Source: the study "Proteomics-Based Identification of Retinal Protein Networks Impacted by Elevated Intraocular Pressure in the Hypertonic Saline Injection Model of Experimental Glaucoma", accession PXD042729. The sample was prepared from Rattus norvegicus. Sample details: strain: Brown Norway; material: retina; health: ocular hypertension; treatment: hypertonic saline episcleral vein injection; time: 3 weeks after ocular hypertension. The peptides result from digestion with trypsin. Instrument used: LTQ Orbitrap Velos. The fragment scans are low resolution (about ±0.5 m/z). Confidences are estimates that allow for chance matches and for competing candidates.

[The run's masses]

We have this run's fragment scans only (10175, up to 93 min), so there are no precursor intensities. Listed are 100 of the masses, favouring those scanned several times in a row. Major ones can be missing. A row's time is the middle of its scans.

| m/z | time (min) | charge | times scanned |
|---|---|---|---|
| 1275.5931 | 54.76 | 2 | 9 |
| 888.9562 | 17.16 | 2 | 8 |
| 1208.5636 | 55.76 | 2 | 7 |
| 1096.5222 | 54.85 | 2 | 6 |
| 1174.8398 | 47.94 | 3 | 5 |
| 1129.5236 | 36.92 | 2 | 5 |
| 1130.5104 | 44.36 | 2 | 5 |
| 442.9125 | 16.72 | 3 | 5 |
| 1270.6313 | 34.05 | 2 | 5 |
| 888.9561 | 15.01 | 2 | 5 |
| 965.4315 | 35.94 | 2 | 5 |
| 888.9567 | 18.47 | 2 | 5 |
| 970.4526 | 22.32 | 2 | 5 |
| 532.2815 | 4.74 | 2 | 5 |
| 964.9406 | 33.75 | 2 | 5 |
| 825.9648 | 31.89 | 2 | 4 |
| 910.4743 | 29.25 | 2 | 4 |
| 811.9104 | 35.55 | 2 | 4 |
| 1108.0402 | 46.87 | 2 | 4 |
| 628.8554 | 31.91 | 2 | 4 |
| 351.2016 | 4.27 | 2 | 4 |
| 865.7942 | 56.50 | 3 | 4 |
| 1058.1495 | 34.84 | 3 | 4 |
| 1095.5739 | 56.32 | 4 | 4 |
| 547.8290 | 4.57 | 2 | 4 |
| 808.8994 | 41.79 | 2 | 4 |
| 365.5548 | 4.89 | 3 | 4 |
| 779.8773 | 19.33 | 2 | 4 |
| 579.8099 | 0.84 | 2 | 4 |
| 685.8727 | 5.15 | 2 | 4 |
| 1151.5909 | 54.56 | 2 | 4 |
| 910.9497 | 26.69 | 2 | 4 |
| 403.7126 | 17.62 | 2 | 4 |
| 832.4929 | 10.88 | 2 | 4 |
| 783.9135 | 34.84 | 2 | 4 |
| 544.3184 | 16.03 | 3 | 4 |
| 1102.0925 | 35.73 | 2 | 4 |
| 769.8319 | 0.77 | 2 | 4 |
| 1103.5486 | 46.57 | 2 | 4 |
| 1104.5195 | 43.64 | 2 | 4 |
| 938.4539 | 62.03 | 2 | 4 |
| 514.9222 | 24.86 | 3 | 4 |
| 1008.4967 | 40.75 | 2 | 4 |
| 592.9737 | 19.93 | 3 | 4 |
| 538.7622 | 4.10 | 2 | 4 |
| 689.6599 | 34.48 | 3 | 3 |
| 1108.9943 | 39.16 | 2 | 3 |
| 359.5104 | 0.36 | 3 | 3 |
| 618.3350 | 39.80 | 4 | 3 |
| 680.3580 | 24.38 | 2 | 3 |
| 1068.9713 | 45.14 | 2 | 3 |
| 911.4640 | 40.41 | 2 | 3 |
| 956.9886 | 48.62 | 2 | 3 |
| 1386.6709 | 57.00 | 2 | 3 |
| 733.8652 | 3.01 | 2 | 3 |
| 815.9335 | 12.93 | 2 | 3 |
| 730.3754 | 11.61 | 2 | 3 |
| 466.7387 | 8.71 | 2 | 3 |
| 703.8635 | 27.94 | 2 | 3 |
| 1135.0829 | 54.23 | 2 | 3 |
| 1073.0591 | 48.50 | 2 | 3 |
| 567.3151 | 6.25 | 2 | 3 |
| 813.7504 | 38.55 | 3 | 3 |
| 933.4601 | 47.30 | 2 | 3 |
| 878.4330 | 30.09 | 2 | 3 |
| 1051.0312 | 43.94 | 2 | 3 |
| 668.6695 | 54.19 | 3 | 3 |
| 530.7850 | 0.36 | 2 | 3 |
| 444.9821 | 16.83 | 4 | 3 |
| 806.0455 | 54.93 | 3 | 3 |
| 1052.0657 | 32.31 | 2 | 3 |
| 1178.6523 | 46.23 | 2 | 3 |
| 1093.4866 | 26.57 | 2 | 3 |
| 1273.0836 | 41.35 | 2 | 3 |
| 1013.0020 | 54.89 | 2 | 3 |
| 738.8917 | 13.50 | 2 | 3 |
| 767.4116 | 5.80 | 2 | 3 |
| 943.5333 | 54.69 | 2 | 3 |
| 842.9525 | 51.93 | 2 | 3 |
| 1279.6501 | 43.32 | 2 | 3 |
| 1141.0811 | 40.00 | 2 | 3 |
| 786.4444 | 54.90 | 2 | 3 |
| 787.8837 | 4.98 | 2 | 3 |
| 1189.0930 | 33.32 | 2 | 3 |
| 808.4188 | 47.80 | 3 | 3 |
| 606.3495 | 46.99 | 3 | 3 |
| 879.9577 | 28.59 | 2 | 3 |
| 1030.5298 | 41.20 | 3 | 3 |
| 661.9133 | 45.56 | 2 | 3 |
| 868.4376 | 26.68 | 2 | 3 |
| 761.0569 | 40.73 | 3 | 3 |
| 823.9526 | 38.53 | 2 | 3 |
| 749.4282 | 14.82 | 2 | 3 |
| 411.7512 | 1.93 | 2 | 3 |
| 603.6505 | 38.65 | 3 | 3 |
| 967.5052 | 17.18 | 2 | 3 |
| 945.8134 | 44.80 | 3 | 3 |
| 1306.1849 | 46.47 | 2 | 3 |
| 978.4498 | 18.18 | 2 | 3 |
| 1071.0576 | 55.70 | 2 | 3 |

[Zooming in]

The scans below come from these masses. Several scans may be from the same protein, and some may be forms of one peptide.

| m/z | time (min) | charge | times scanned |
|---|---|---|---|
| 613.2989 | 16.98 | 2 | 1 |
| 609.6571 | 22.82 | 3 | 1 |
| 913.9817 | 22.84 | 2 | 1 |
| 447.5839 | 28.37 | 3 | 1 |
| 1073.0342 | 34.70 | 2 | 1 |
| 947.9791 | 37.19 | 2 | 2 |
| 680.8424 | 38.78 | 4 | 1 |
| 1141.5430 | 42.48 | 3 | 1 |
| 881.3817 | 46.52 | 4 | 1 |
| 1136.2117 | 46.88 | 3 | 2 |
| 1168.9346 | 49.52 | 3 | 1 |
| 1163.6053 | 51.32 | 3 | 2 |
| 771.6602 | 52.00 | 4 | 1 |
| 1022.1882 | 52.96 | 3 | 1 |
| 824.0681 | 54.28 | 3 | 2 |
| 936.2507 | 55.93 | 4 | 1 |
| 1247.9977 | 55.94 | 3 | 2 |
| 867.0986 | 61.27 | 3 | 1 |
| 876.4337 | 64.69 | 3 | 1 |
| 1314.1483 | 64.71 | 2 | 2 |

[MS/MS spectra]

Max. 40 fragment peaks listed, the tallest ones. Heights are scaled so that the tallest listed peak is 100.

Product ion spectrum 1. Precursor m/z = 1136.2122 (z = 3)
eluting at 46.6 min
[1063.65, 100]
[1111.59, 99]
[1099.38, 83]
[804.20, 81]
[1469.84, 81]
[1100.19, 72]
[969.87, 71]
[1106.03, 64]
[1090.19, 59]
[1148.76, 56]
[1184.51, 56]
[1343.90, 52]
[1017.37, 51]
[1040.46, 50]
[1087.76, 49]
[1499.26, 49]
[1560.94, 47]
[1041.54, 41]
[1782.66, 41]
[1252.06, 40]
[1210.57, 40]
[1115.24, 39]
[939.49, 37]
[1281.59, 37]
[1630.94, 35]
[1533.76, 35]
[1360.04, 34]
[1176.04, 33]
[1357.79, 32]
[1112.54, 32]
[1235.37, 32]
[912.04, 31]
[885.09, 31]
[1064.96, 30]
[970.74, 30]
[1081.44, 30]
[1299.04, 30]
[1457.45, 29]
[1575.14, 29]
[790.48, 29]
Identified fragments: 939.49 -> y8, 1040.46 -> y9, 1111.59 -> y10, 1210.57 -> y11, 1281.59 -> y12, 1343.90 -> y25^2, 1533.76 -> y29^2, 804.20 -> b16^2, 912.04 -> b18^2, 1063.65 -> b21^2, 1099.38 -> b22^2, 1148.76 -> b23^2, 1184.51 -> b24^2, 1457.45 -> b29^2, 1630.94 -> b32^2, 1081.44 -> b32-18^3, 1469.84 -> y27^2 or y14, 1041.54 -> y9+i, 1112.54 -> y10+i
Proposed peptide: AGVLAGHDNRVSC[Carbamidomethyl]LGVTDDGMAVATGSWDSFLK (confidence 90%)
Source protein: Guanine nucleotide-binding protein G(I)/G(S)/G(T) subunit beta-1 (Gnb1, P54311) (or a close relative)

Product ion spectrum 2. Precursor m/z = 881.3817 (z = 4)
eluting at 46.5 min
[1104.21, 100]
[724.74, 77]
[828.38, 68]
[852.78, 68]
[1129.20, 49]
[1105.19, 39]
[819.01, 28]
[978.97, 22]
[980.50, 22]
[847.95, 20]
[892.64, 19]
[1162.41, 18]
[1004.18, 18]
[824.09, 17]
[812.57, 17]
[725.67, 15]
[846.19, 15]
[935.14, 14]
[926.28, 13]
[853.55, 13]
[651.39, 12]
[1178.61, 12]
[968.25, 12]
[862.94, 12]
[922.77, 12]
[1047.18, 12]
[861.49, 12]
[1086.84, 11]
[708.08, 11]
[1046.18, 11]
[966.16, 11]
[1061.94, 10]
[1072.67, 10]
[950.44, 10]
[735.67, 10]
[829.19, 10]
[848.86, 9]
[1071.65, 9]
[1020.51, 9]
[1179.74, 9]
Identified fragments: none made
Proposed peptide: none found

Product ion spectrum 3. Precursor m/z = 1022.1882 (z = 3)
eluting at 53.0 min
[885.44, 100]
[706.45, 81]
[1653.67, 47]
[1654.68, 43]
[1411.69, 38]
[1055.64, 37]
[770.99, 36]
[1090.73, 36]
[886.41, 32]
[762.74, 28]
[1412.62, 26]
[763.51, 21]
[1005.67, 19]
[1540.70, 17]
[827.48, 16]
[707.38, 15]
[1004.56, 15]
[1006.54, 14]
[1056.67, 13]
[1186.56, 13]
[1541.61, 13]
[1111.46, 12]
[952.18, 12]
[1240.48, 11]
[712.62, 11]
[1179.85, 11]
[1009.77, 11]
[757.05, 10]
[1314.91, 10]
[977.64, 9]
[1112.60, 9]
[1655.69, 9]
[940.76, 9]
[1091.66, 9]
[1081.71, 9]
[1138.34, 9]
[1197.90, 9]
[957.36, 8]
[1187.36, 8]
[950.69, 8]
Identified fragments: 885.44 -> y8, 1055.64 -> y10, 1411.69 -> y13, 706.45 -> y13^2, 977.64 -> y19^2, 1111.46 -> b12, 1240.48 -> b13, 1540.70 -> b17, 770.99 -> b17^2, 1653.67 -> b18, 827.48 -> b18^2, 1005.67 -> b21^2, 1090.73 -> b23^2, 1081.71 -> b23-18^2, 886.41 -> y8+i, 1056.67 -> y10+i, 1112.60 -> b12+i, 1412.62 -> y13+i, 1541.61 -> b17+i, 1654.68 -> b18+i
Proposed peptide: SLGPLGGGGQTWEGSGVLPC[Carbamidomethyl]VGIPAEQALEK (confidence 60%); else anything else (confidence 40%)
Source protein: Retinol-binding protein 3 (Rbp3, G3V8Q4), if the peptide is right

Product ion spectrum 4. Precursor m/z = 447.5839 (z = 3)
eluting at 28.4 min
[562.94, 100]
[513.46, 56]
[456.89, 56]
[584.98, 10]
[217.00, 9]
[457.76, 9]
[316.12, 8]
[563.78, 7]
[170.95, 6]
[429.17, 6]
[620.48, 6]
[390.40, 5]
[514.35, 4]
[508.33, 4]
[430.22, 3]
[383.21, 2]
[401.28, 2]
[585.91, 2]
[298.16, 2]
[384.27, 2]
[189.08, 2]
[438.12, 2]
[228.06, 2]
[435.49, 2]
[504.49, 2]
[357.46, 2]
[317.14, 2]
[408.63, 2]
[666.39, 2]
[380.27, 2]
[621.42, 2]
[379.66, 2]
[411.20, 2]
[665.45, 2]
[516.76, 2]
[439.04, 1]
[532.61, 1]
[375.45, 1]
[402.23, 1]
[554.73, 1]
Identified fragments: 456.89 -> y8^2, 513.46 -> y9^2, 562.94 -> y10^2, 620.48 -> y11^2, 217.00 -> b2, 316.12 -> b3, 429.17 -> b4, 298.16 -> b3-18, 189.08 -> a2
Proposed peptide: TDVLPGHLGYLR (confidence 99%)
Source protein: Retinol-binding protein 3 (Rbp3, G3V8Q4)

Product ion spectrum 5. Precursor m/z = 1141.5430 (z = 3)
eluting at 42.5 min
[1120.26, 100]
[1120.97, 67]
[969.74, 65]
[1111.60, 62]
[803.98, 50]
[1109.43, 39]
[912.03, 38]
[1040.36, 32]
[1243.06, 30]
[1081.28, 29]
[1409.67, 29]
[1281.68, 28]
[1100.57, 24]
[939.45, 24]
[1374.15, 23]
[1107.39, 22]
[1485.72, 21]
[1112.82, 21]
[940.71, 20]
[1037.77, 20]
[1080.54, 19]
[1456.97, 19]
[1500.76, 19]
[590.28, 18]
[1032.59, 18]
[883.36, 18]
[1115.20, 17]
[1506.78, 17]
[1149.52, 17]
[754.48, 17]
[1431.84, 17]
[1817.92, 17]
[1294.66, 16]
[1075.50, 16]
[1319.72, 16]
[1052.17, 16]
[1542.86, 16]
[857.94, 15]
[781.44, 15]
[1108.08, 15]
Against scan 1, the neutral mass is about 15.99 Da heavier. Shared peaks include scan 1's b16^2, b18^2, y8, y9, y10 and y12. Shifted by that mass, divided by the ion's charge: scan 1's b22^2 to 1107.39.
Identified fragments: 939.45 -> y8, 1040.36 -> y9, 1111.60 -> y10, 1281.68 -> y12, 1485.72 -> y14, 1294.66 -> y24^2, 754.48 -> b15^2, 803.98 -> b16^2, 912.03 -> b18^2, 969.74 -> b19^2, 1107.39 -> b22^2, 1243.06 -> b25^2, 1319.72 -> b13-18
Proposed peptide: AGVLAGHDNRVSC[Carbamidomethyl]LGVTDDGM[Oxidation]AVATGSWDSFLK (confidence 90%)
Source protein: Guanine nucleotide-binding protein G(I)/G(S)/G(T) subunit beta-1 (Gnb1, P54311) (or a close relative)

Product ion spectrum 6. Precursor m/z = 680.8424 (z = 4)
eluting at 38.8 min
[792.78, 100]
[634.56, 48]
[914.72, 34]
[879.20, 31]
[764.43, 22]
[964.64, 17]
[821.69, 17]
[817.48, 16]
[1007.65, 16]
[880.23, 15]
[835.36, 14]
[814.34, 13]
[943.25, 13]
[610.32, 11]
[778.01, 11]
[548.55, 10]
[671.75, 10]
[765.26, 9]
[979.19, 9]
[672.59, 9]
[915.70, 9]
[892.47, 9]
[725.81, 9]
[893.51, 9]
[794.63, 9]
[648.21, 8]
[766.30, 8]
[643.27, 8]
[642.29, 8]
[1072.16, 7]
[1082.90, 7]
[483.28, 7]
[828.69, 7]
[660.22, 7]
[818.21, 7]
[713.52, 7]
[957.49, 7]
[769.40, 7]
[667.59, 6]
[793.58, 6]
Identified fragments: 548.55 -> y4, 648.21 -> y16^3, 778.01 -> y20^3, 643.27 -> b11^2, 979.19 -> b17^2, 764.43 -> y6 or b13^2, 821.69 -> y7 or b14-17^2
Proposed peptide: YPEGGKM[Oxidation]TQYLENMKIGDTILFR (confidence 50%); else YPEGGKMTQYLENM[Oxidation]KIGDTILFR (confidence 40%)
Source protein: NADH-cytochrome b5 reductase 2 (Cyb5r2, Q6AY12)

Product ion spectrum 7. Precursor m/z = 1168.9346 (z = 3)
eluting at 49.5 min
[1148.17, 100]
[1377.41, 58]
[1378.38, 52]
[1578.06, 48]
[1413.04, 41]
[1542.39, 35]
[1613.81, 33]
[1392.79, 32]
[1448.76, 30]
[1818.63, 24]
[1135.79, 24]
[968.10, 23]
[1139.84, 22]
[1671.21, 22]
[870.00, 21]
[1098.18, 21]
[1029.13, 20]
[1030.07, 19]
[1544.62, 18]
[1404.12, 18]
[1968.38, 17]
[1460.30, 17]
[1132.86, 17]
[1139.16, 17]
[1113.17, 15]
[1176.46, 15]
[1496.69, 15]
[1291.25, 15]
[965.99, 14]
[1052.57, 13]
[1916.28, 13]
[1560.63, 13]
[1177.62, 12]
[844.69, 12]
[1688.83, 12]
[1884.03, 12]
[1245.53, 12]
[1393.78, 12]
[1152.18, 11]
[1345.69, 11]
Identified fragments: 1392.79 -> y13, 844.69 -> y16^2, 1029.13 -> y21^2, 1377.41 -> y27^2, 1413.04 -> y28^2, 1448.76 -> b13, 1496.69 -> b29^2, 1560.63 -> b30^2, 1884.03 -> y19-17, 1393.78 -> y13+i
Proposed peptide: M[Oxidation]GFAEEAPYDAIHVGAAAPVVPQALIDQLKPGGR (confidence 60%); else anything else (confidence 40%)
Source protein: Protein-L-isoaspartate(D-aspartate) O-methyltransferase (Pcmt1, P22062), if the peptide is right

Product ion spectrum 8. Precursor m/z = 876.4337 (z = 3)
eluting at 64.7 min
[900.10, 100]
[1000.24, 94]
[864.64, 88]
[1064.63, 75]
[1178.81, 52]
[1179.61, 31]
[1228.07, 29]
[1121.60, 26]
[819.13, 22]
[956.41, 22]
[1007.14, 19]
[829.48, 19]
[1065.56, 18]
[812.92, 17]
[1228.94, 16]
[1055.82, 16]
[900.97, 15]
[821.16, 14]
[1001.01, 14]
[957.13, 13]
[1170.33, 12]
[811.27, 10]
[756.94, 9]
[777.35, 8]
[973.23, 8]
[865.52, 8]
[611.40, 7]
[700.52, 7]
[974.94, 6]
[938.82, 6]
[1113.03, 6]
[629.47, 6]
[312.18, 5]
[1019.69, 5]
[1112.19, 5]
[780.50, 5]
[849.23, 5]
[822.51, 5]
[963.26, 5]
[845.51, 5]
Identified fragments: 312.18 -> y2, 700.52 -> y12^2, 756.94 -> y13^2, 821.16 -> y14^2, 864.64 -> y15^2, 900.10 -> y16^2, 956.41 -> y17^2, 1000.24 -> y18^2, 1064.63 -> y19^2, 1178.81 -> y21^2, 1228.07 -> y22^2, 819.13 -> y22^3, 629.47 -> b6, 829.48 -> b8, 1055.82 -> y19-18^2, 1112.19 -> y20-18^2, 611.40 -> b6-18
Proposed peptide: TAVDLESLASQLTADLQEVSEDHR (confidence 99%)
Source protein: Retinol-binding protein 3 (Rbp3, G3V8Q4)

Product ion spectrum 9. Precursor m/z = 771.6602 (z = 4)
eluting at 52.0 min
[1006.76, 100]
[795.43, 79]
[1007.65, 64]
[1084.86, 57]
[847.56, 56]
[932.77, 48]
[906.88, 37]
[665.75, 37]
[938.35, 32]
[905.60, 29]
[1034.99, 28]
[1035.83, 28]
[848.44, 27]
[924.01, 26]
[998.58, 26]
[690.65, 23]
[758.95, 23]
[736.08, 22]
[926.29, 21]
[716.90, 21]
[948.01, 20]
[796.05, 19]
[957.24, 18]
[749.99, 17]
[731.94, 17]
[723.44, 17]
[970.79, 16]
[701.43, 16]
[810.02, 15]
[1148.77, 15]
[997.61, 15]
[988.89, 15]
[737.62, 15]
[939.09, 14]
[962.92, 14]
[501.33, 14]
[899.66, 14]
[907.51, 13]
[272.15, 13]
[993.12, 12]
Identified fragments: 272.15 -> y2, 501.33 -> y4, 701.43 -> y6, 749.99 -> y21^3, 731.94 -> b14^2, 906.88 -> b17^2, 957.24 -> b18^2, 1006.76 -> b19^2, 1034.99 -> b20^2, 690.65 -> b20^3, 1084.86 -> b21^2, 1148.77 -> b22^2, 795.43 -> b23^3, 938.35 -> b27^3, 970.79 -> b28^3, 948.01 -> b18-18^2 or y27-18^3, 997.61 -> b19-18^2 or y9-18
Proposed peptide: SHEILGISDPQTLAHVLTVGVQSSLNDPR (confidence 90%)
Source protein: Retinol-binding protein 3 (Rbp3, G3V8Q4)

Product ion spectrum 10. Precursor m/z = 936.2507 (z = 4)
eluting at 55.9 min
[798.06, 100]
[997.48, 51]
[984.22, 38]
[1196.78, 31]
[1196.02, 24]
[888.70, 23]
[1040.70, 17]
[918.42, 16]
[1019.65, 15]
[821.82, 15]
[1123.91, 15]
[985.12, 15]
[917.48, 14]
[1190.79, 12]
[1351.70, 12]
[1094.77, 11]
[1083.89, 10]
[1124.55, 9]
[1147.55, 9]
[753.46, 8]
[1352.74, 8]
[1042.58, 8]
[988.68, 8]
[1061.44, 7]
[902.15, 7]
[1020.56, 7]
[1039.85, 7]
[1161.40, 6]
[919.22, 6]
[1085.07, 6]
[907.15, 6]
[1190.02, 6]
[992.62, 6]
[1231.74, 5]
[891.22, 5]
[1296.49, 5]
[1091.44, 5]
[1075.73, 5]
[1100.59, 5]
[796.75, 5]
Identified fragments: 984.22 -> y17^2, 1019.65 -> y18^2, 1083.89 -> y19^2, 1147.55 -> y20^2, 1196.02 -> y21^2, 798.06 -> y21^3, 1231.74 -> y22^2, 821.82 -> y22^3, 1296.49 -> y23^2, 997.48 -> y27^3, 1094.77 -> y29^3, 1123.91 -> y30^3, 753.46 -> b6, 1351.70 -> b12, 888.70 -> b16^2
Proposed peptide: LFISYEPSTLEAPQQAPALTDLTREELLAQIQR (confidence 90%)
Source protein: Retinol-binding protein 3 (Rbp3, G3V8Q4)

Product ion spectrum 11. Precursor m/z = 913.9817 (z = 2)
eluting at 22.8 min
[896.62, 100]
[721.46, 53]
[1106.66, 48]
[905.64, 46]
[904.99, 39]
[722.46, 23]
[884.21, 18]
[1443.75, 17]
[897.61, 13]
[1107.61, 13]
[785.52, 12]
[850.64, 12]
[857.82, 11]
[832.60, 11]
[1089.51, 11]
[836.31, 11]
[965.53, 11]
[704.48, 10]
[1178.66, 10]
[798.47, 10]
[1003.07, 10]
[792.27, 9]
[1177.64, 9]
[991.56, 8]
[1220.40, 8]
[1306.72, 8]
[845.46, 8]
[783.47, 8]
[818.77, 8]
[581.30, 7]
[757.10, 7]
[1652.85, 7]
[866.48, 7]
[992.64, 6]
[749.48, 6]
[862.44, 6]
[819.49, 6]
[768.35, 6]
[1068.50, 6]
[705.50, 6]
Identified fragments: 721.46 -> y6, 836.31 -> y7, 965.53 -> y8, 1177.64 -> y10, 1306.72 -> y11, 1443.75 -> y12, 749.48 -> b6, 862.44 -> b7, 991.56 -> b8, 1106.66 -> b9, 1652.85 -> b14, 704.48 -> y6-17, 819.49 -> y7-17, 845.46 -> b7-17, 1089.51 -> b9-17, 904.99 -> precursor-18^2, 705.50 -> y6-17+i, 722.46 -> y6+i, 992.64 -> b8+i, 1107.61 -> b9+i
Proposed peptide: NIRHEVLEDNVGYLR (confidence 99%)
Source protein: Retinol-binding protein 3 (Rbp3, G3V8Q4)

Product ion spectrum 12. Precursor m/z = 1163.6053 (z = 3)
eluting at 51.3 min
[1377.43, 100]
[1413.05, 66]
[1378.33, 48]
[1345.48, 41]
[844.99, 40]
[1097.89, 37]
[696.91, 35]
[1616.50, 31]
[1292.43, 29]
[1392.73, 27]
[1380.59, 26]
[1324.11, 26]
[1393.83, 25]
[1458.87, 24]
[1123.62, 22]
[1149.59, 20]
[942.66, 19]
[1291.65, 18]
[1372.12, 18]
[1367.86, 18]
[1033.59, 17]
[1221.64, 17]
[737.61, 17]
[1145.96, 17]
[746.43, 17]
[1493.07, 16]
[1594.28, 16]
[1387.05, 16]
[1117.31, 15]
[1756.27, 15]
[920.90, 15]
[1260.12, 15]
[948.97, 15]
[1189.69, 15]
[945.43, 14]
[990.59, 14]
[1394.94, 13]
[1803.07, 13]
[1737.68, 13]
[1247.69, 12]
Identified fragments: 1392.73 -> y13, 696.91 -> y13^2, 746.43 -> y14^2, 844.99 -> y16^2, 1189.69 -> y24^2, 1247.69 -> y25^2, 1377.43 -> y27^2, 1413.05 -> y28^2, 1367.86 -> b27^2, 1149.59 -> y11-18, 990.59 -> b20-18^2, 1097.89 -> y22^2 or b22^2, 1393.83 -> y13+i
Proposed peptide: MGFAEEAPYDAIHVGAAAPVVPQALIDQLKPGGR (confidence 90%)
Source protein: Protein-L-isoaspartate(D-aspartate) O-methyltransferase (Pcmt1, P22062)

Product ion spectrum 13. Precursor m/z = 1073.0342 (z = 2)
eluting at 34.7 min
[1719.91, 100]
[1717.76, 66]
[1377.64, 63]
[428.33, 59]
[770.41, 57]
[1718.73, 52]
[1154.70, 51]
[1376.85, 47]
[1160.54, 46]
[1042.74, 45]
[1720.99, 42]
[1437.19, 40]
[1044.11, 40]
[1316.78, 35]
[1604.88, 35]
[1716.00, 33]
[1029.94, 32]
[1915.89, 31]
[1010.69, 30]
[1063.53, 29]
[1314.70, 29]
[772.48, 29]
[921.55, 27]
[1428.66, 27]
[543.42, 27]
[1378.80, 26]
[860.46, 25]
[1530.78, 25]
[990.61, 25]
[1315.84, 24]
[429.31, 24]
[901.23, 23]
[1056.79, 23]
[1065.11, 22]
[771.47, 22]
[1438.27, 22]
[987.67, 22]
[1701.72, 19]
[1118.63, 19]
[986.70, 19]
Identified fragments: 428.33 -> y4, 543.42 -> y5, 770.41 -> y7, 1314.70 -> y12, 1717.76 -> b16, 429.31 -> y4+i, 771.47 -> y7+i, 1315.84 -> y12+i, 1718.73 -> b16+i
Proposed peptide: KAC[Carbamidomethyl]ADATLSQITN[Deamidated]NIDPVGR (confidence 55%); else KAC[Carbamidomethyl]ADATLSQ[Deamidated]ITNNIDPVGR (confidence 15%); else KAC[Carbamidomethyl]ADATLSQITNN[Deamidated]IDPVGR (confidence 5%); else anything else (confidence 25%)
Source protein: Guanine nucleotide-binding protein G(I)/G(S)/G(T) subunit beta-1 (Gnb1, P54311), if the peptide is right

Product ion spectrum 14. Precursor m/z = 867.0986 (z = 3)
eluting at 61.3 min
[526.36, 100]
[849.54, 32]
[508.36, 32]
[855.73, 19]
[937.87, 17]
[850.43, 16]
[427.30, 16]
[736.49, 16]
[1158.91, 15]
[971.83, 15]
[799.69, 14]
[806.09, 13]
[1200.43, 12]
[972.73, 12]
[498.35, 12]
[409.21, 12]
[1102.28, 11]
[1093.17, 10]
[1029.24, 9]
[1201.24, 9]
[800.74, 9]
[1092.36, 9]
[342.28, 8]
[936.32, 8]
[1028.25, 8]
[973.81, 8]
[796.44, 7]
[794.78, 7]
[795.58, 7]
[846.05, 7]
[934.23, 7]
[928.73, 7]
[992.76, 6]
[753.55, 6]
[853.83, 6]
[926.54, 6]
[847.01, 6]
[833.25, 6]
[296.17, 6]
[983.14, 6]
Identified fragments: 753.55 -> y7, 806.09 -> y15^2, 936.32 -> y17^2, 971.83 -> y18^2, 1028.25 -> y19^2, 1092.36 -> y21^2, 1200.43 -> y23^2, 1102.28 -> b22^2, 736.49 -> y7-17, 849.54 -> y8-17, 1093.17 -> b22-18^2, 850.43 -> y8-17+i
Proposed peptide: VTSEGALAEMLGADLQM[Oxidation]LSGDPHLK (confidence 70%); else VTSEGALAEM[Oxidation]LGADLQMLSGDPHLK (confidence 20%)
Source protein: Retinol-binding protein 3 (Rbp3, G3V8Q4)

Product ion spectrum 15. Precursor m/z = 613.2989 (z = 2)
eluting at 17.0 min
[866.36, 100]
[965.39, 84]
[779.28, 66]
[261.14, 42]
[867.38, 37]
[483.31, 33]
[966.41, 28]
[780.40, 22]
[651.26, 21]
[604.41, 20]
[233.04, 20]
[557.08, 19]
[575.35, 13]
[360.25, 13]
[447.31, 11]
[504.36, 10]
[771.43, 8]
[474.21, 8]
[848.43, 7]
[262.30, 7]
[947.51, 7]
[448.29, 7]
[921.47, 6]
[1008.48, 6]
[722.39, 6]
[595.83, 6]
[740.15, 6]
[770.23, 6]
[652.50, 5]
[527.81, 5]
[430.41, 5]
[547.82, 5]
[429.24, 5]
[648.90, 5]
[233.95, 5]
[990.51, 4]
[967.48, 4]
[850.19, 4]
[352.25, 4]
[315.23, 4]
Identified fragments: 651.26 -> y6, 722.39 -> y7, 779.28 -> y8, 866.36 -> y9, 965.39 -> y10, 483.31 -> y10^2, 557.08 -> y11^2, 261.14 -> b2, 360.25 -> b3, 447.31 -> b4, 504.36 -> b5, 575.35 -> b6, 921.47 -> b9, 1008.48 -> b10, 848.43 -> y9-18, 947.51 -> y10-18, 547.82 -> y11-18^2, 429.24 -> b4-18, 990.51 -> b10-18, 233.04 -> a2, 604.41 -> precursor-18^2, 780.40 -> y8+i, 867.38 -> y9+i, 966.41 -> y10+i
Proposed peptide: LFVSGAC[Carbamidomethyl]DASAK (confidence 99%)
Source protein: Guanine nucleotide-binding protein G(I)/G(S)/G(T) subunit beta-1 (Gnb1, P54311)

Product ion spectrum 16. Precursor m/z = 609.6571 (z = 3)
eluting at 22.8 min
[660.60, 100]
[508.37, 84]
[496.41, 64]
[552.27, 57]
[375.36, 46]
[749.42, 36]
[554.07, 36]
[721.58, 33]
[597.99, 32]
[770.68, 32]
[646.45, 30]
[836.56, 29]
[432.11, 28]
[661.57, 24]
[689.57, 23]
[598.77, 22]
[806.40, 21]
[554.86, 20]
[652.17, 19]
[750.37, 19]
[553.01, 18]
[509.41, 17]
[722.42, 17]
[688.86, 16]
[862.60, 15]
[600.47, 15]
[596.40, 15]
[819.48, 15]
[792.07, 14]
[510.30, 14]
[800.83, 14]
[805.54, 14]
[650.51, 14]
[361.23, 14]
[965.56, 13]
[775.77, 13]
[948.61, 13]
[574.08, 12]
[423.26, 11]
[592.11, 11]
Same neutral mass as scan 11, at another charge and at about the same time. Recurring here: that scan's b6, b7, y6, y7 and y8.
Identified fragments: 508.37 -> y4, 721.58 -> y6, 836.56 -> y7, 965.56 -> y8, 800.83 -> y13^2, 650.51 -> b5, 749.42 -> b6, 375.36 -> b6^2, 862.60 -> b7, 432.11 -> b7^2, 496.41 -> b8^2, 554.07 -> b9^2, 660.60 -> b11^2, 688.86 -> b12^2, 770.68 -> b13^2, 819.48 -> y7-17, 509.41 -> y4+i, 750.37 -> b6+i
Proposed peptide: NIRHEVLEDNVGYLR (confidence 99%)
Source protein: Retinol-binding protein 3 (Rbp3, G3V8Q4)

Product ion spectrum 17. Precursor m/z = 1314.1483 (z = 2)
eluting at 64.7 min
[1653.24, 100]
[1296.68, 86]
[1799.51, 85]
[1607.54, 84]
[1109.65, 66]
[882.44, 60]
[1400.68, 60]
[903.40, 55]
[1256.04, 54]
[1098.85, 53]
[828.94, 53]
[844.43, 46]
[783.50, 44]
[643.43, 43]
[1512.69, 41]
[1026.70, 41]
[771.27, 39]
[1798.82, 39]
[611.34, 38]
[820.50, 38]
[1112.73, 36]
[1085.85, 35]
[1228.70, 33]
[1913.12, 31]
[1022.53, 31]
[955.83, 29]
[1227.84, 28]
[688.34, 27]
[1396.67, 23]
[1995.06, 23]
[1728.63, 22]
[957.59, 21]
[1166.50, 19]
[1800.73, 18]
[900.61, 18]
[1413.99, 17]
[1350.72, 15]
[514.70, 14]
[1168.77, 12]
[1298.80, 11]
Identified fragments: 643.43 -> y5, 1112.73 -> y9, 1298.80 -> y11, 1512.69 -> y13, 1798.82 -> y16, 900.61 -> b9, 1228.70 -> b12, 1400.68 -> b14, 611.34 -> b6-18, 882.44 -> b9-18, 688.34 -> a7
Proposed peptide: TAVDLESLASQLTADLQEVSEDHR (confidence 90%)
Source protein: Retinol-binding protein 3 (Rbp3, G3V8Q4)

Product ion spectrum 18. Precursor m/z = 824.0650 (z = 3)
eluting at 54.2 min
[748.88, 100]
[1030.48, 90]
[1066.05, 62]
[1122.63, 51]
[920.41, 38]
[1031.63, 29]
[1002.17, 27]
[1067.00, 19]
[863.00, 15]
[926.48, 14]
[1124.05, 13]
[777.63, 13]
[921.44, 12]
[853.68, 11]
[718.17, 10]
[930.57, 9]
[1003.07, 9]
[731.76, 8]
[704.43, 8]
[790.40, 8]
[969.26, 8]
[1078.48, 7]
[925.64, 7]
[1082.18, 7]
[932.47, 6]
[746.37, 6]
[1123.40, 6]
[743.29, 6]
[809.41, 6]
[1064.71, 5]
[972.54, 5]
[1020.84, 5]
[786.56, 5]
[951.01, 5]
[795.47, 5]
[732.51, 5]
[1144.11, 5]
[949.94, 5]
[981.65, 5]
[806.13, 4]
Identified fragments: 731.76 -> y12^2, 863.00 -> y14^2, 920.41 -> y15^2, 1002.17 -> y16^2, 1030.48 -> y17^2, 1066.05 -> y18^2, 1122.63 -> y19^2, 746.37 -> b7, 748.88 -> b13^2 or y19^3
Proposed peptide: LLLAGYDDFN[Deamidated]C[Carbamidomethyl]NVWDALKADR (confidence 80%); else LLLAGYDDFNC[Carbamidomethyl]N[Deamidated]VWDALKADR (confidence 5%); else anything else (confidence 15%)
Source protein: Guanine nucleotide-binding protein G(I)/G(S)/G(T) subunit beta-1 (Gnb1, P54311)

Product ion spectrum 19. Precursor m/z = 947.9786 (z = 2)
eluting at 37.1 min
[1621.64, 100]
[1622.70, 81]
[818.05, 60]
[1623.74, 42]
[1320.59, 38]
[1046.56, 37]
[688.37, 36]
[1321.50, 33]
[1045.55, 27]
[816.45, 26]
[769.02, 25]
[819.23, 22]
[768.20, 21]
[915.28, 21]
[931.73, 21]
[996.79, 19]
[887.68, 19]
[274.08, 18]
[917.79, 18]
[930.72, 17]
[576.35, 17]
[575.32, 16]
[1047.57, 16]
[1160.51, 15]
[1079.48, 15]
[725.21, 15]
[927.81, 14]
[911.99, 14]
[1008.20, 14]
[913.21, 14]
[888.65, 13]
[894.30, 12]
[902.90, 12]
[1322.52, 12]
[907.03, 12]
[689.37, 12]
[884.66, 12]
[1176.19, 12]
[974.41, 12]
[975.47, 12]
Identified fragments: 274.08 -> y2, 688.37 -> y5, 816.45 -> y6, 887.68 -> y7, 974.41 -> y8, 1045.55 -> y9, 1160.51 -> y10, 1320.59 -> y11, 768.20 -> y14^2, 818.05 -> y15^2, 1079.48 -> b11, 1621.64 -> b15, 575.32 -> b6 or y4, 689.37 -> y5+i, 888.65 -> y7+i, 1321.50 -> y11+i, 1622.70 -> b15+i
Proposed peptide: LFVSGAC[Carbamidomethyl]DASAKLWDVR (confidence 99%)
Source protein: Guanine nucleotide-binding protein G(I)/G(S)/G(T) subunit beta-1 (Gnb1, P54311)

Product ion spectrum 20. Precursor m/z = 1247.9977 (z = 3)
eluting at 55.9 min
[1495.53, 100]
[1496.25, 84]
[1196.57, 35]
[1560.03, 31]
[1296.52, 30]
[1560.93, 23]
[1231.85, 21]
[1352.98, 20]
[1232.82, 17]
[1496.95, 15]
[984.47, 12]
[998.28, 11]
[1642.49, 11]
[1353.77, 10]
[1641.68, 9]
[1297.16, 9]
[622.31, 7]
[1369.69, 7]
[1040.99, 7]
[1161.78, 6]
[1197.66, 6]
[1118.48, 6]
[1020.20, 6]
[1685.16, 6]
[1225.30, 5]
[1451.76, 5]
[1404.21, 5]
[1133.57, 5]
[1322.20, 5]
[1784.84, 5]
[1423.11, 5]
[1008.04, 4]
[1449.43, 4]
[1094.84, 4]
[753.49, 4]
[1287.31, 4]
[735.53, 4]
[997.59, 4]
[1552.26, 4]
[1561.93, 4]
Same neutral mass as scan 10, at another charge and at about the same time. Shared peaks include scan 10's b6, y17^2, y22^2, y23^2 and y29^3.
Identified fragments: 984.47 -> y17^2, 1196.57 -> y21^2, 1231.85 -> y22^2, 1296.52 -> y23^2, 1352.98 -> y24^2, 1495.53 -> y27^2, 1560.03 -> y28^2, 1641.68 -> y29^2, 1094.84 -> y29^3, 1685.16 -> y30^2, 753.49 -> b6, 1322.20 -> b24^2, 1287.31 -> y23-18^2, 1133.57 -> b10-18
Proposed peptide: LFISYEPSTLEAPQQAPALTDLTREELLAQIQR (confidence 90%)
Source protein: Retinol-binding protein 3 (Rbp3, G3V8Q4)

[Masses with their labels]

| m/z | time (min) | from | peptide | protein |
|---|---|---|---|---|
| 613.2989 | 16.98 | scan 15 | LFVSGAC[Carbamidomethyl]DASAK | Gnb1 |
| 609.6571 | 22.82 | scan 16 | NIRHEVLEDNVGYLR | Rbp3 |
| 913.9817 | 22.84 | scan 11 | NIRHEVLEDNVGYLR | Rbp3 |
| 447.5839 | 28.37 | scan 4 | TDVLPGHLGYLR | Rbp3 |
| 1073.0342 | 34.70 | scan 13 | KAC[Carbamidomethyl]ADATLSQITN[Deamidated]NIDPVGR (uncertain) | Gnb1, if the peptide is right |
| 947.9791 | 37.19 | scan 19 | LFVSGAC[Carbamidomethyl]DASAKLWDVR | Gnb1 |
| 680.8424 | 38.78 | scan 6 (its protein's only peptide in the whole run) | YPEGGKM[Oxidation]TQYLENMKIGDTILFR (site uncertain) | Cyb5r2 (rests on one peptide) |
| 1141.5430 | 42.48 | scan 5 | AGVLAGHDNRVSC[Carbamidomethyl]LGVTDDGM[Oxidation]AVATGSWDSFLK | Gnb1 (or a close relative) |
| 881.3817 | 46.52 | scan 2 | unknown | - |
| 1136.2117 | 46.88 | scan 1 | AGVLAGHDNRVSC[Carbamidomethyl]LGVTDDGMAVATGSWDSFLK | Gnb1 (or a close relative) |
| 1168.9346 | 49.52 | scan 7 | M[Oxidation]GFAEEAPYDAIHVGAAAPVVPQALIDQLKPGGR (uncertain) | Pcmt1, if the peptide is right |
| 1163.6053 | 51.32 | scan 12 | MGFAEEAPYDAIHVGAAAPVVPQALIDQLKPGGR | Pcmt1 |
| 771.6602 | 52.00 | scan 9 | SHEILGISDPQTLAHVLTVGVQSSLNDPR | Rbp3 |
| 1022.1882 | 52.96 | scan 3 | SLGPLGGGGQTWEGSGVLPC[Carbamidomethyl]VGIPAEQALEK (uncertain) | Rbp3, if the peptide is right |
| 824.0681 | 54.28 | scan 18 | LLLAGYDDFN[Deamidated]C[Carbamidomethyl]NVWDALKADR (site uncertain) | Gnb1 |
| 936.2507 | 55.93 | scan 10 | LFISYEPSTLEAPQQAPALTDLTREELLAQIQR | Rbp3 |
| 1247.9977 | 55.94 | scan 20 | LFISYEPSTLEAPQQAPALTDLTREELLAQIQR | Rbp3 |
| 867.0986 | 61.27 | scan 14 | VTSEGALAEMLGADLQM[Oxidation]LSGDPHLK (site uncertain) | Rbp3 |
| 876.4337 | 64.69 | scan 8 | TAVDLESLASQLTADLQEVSEDHR | Rbp3 |
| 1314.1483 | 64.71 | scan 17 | TAVDLESLASQLTADLQEVSEDHR | Rbp3 |

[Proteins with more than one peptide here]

- Scans 1, 5, 15, 18 and 19: 4 peptides of Guanine nucleotide-binding protein G(I)/G(S)/G(T) subunit beta-1 (Gnb1, P54311). These scans cover residues 198-214 and 284-337 of its 340 residues. 1 of the peptides could also come from a close relative. Scan 13 may belong here too.
- Scans 4, 8, 9, 10, 11, 14, 16, 17 and 20: 6 peptides of Retinol-binding protein 3 (Rbp3, G3V8Q4). These scans cover residues 58-134, 673-696, 734-745 and 973-997 of its 1234 residues. Scan 3 may belong here too.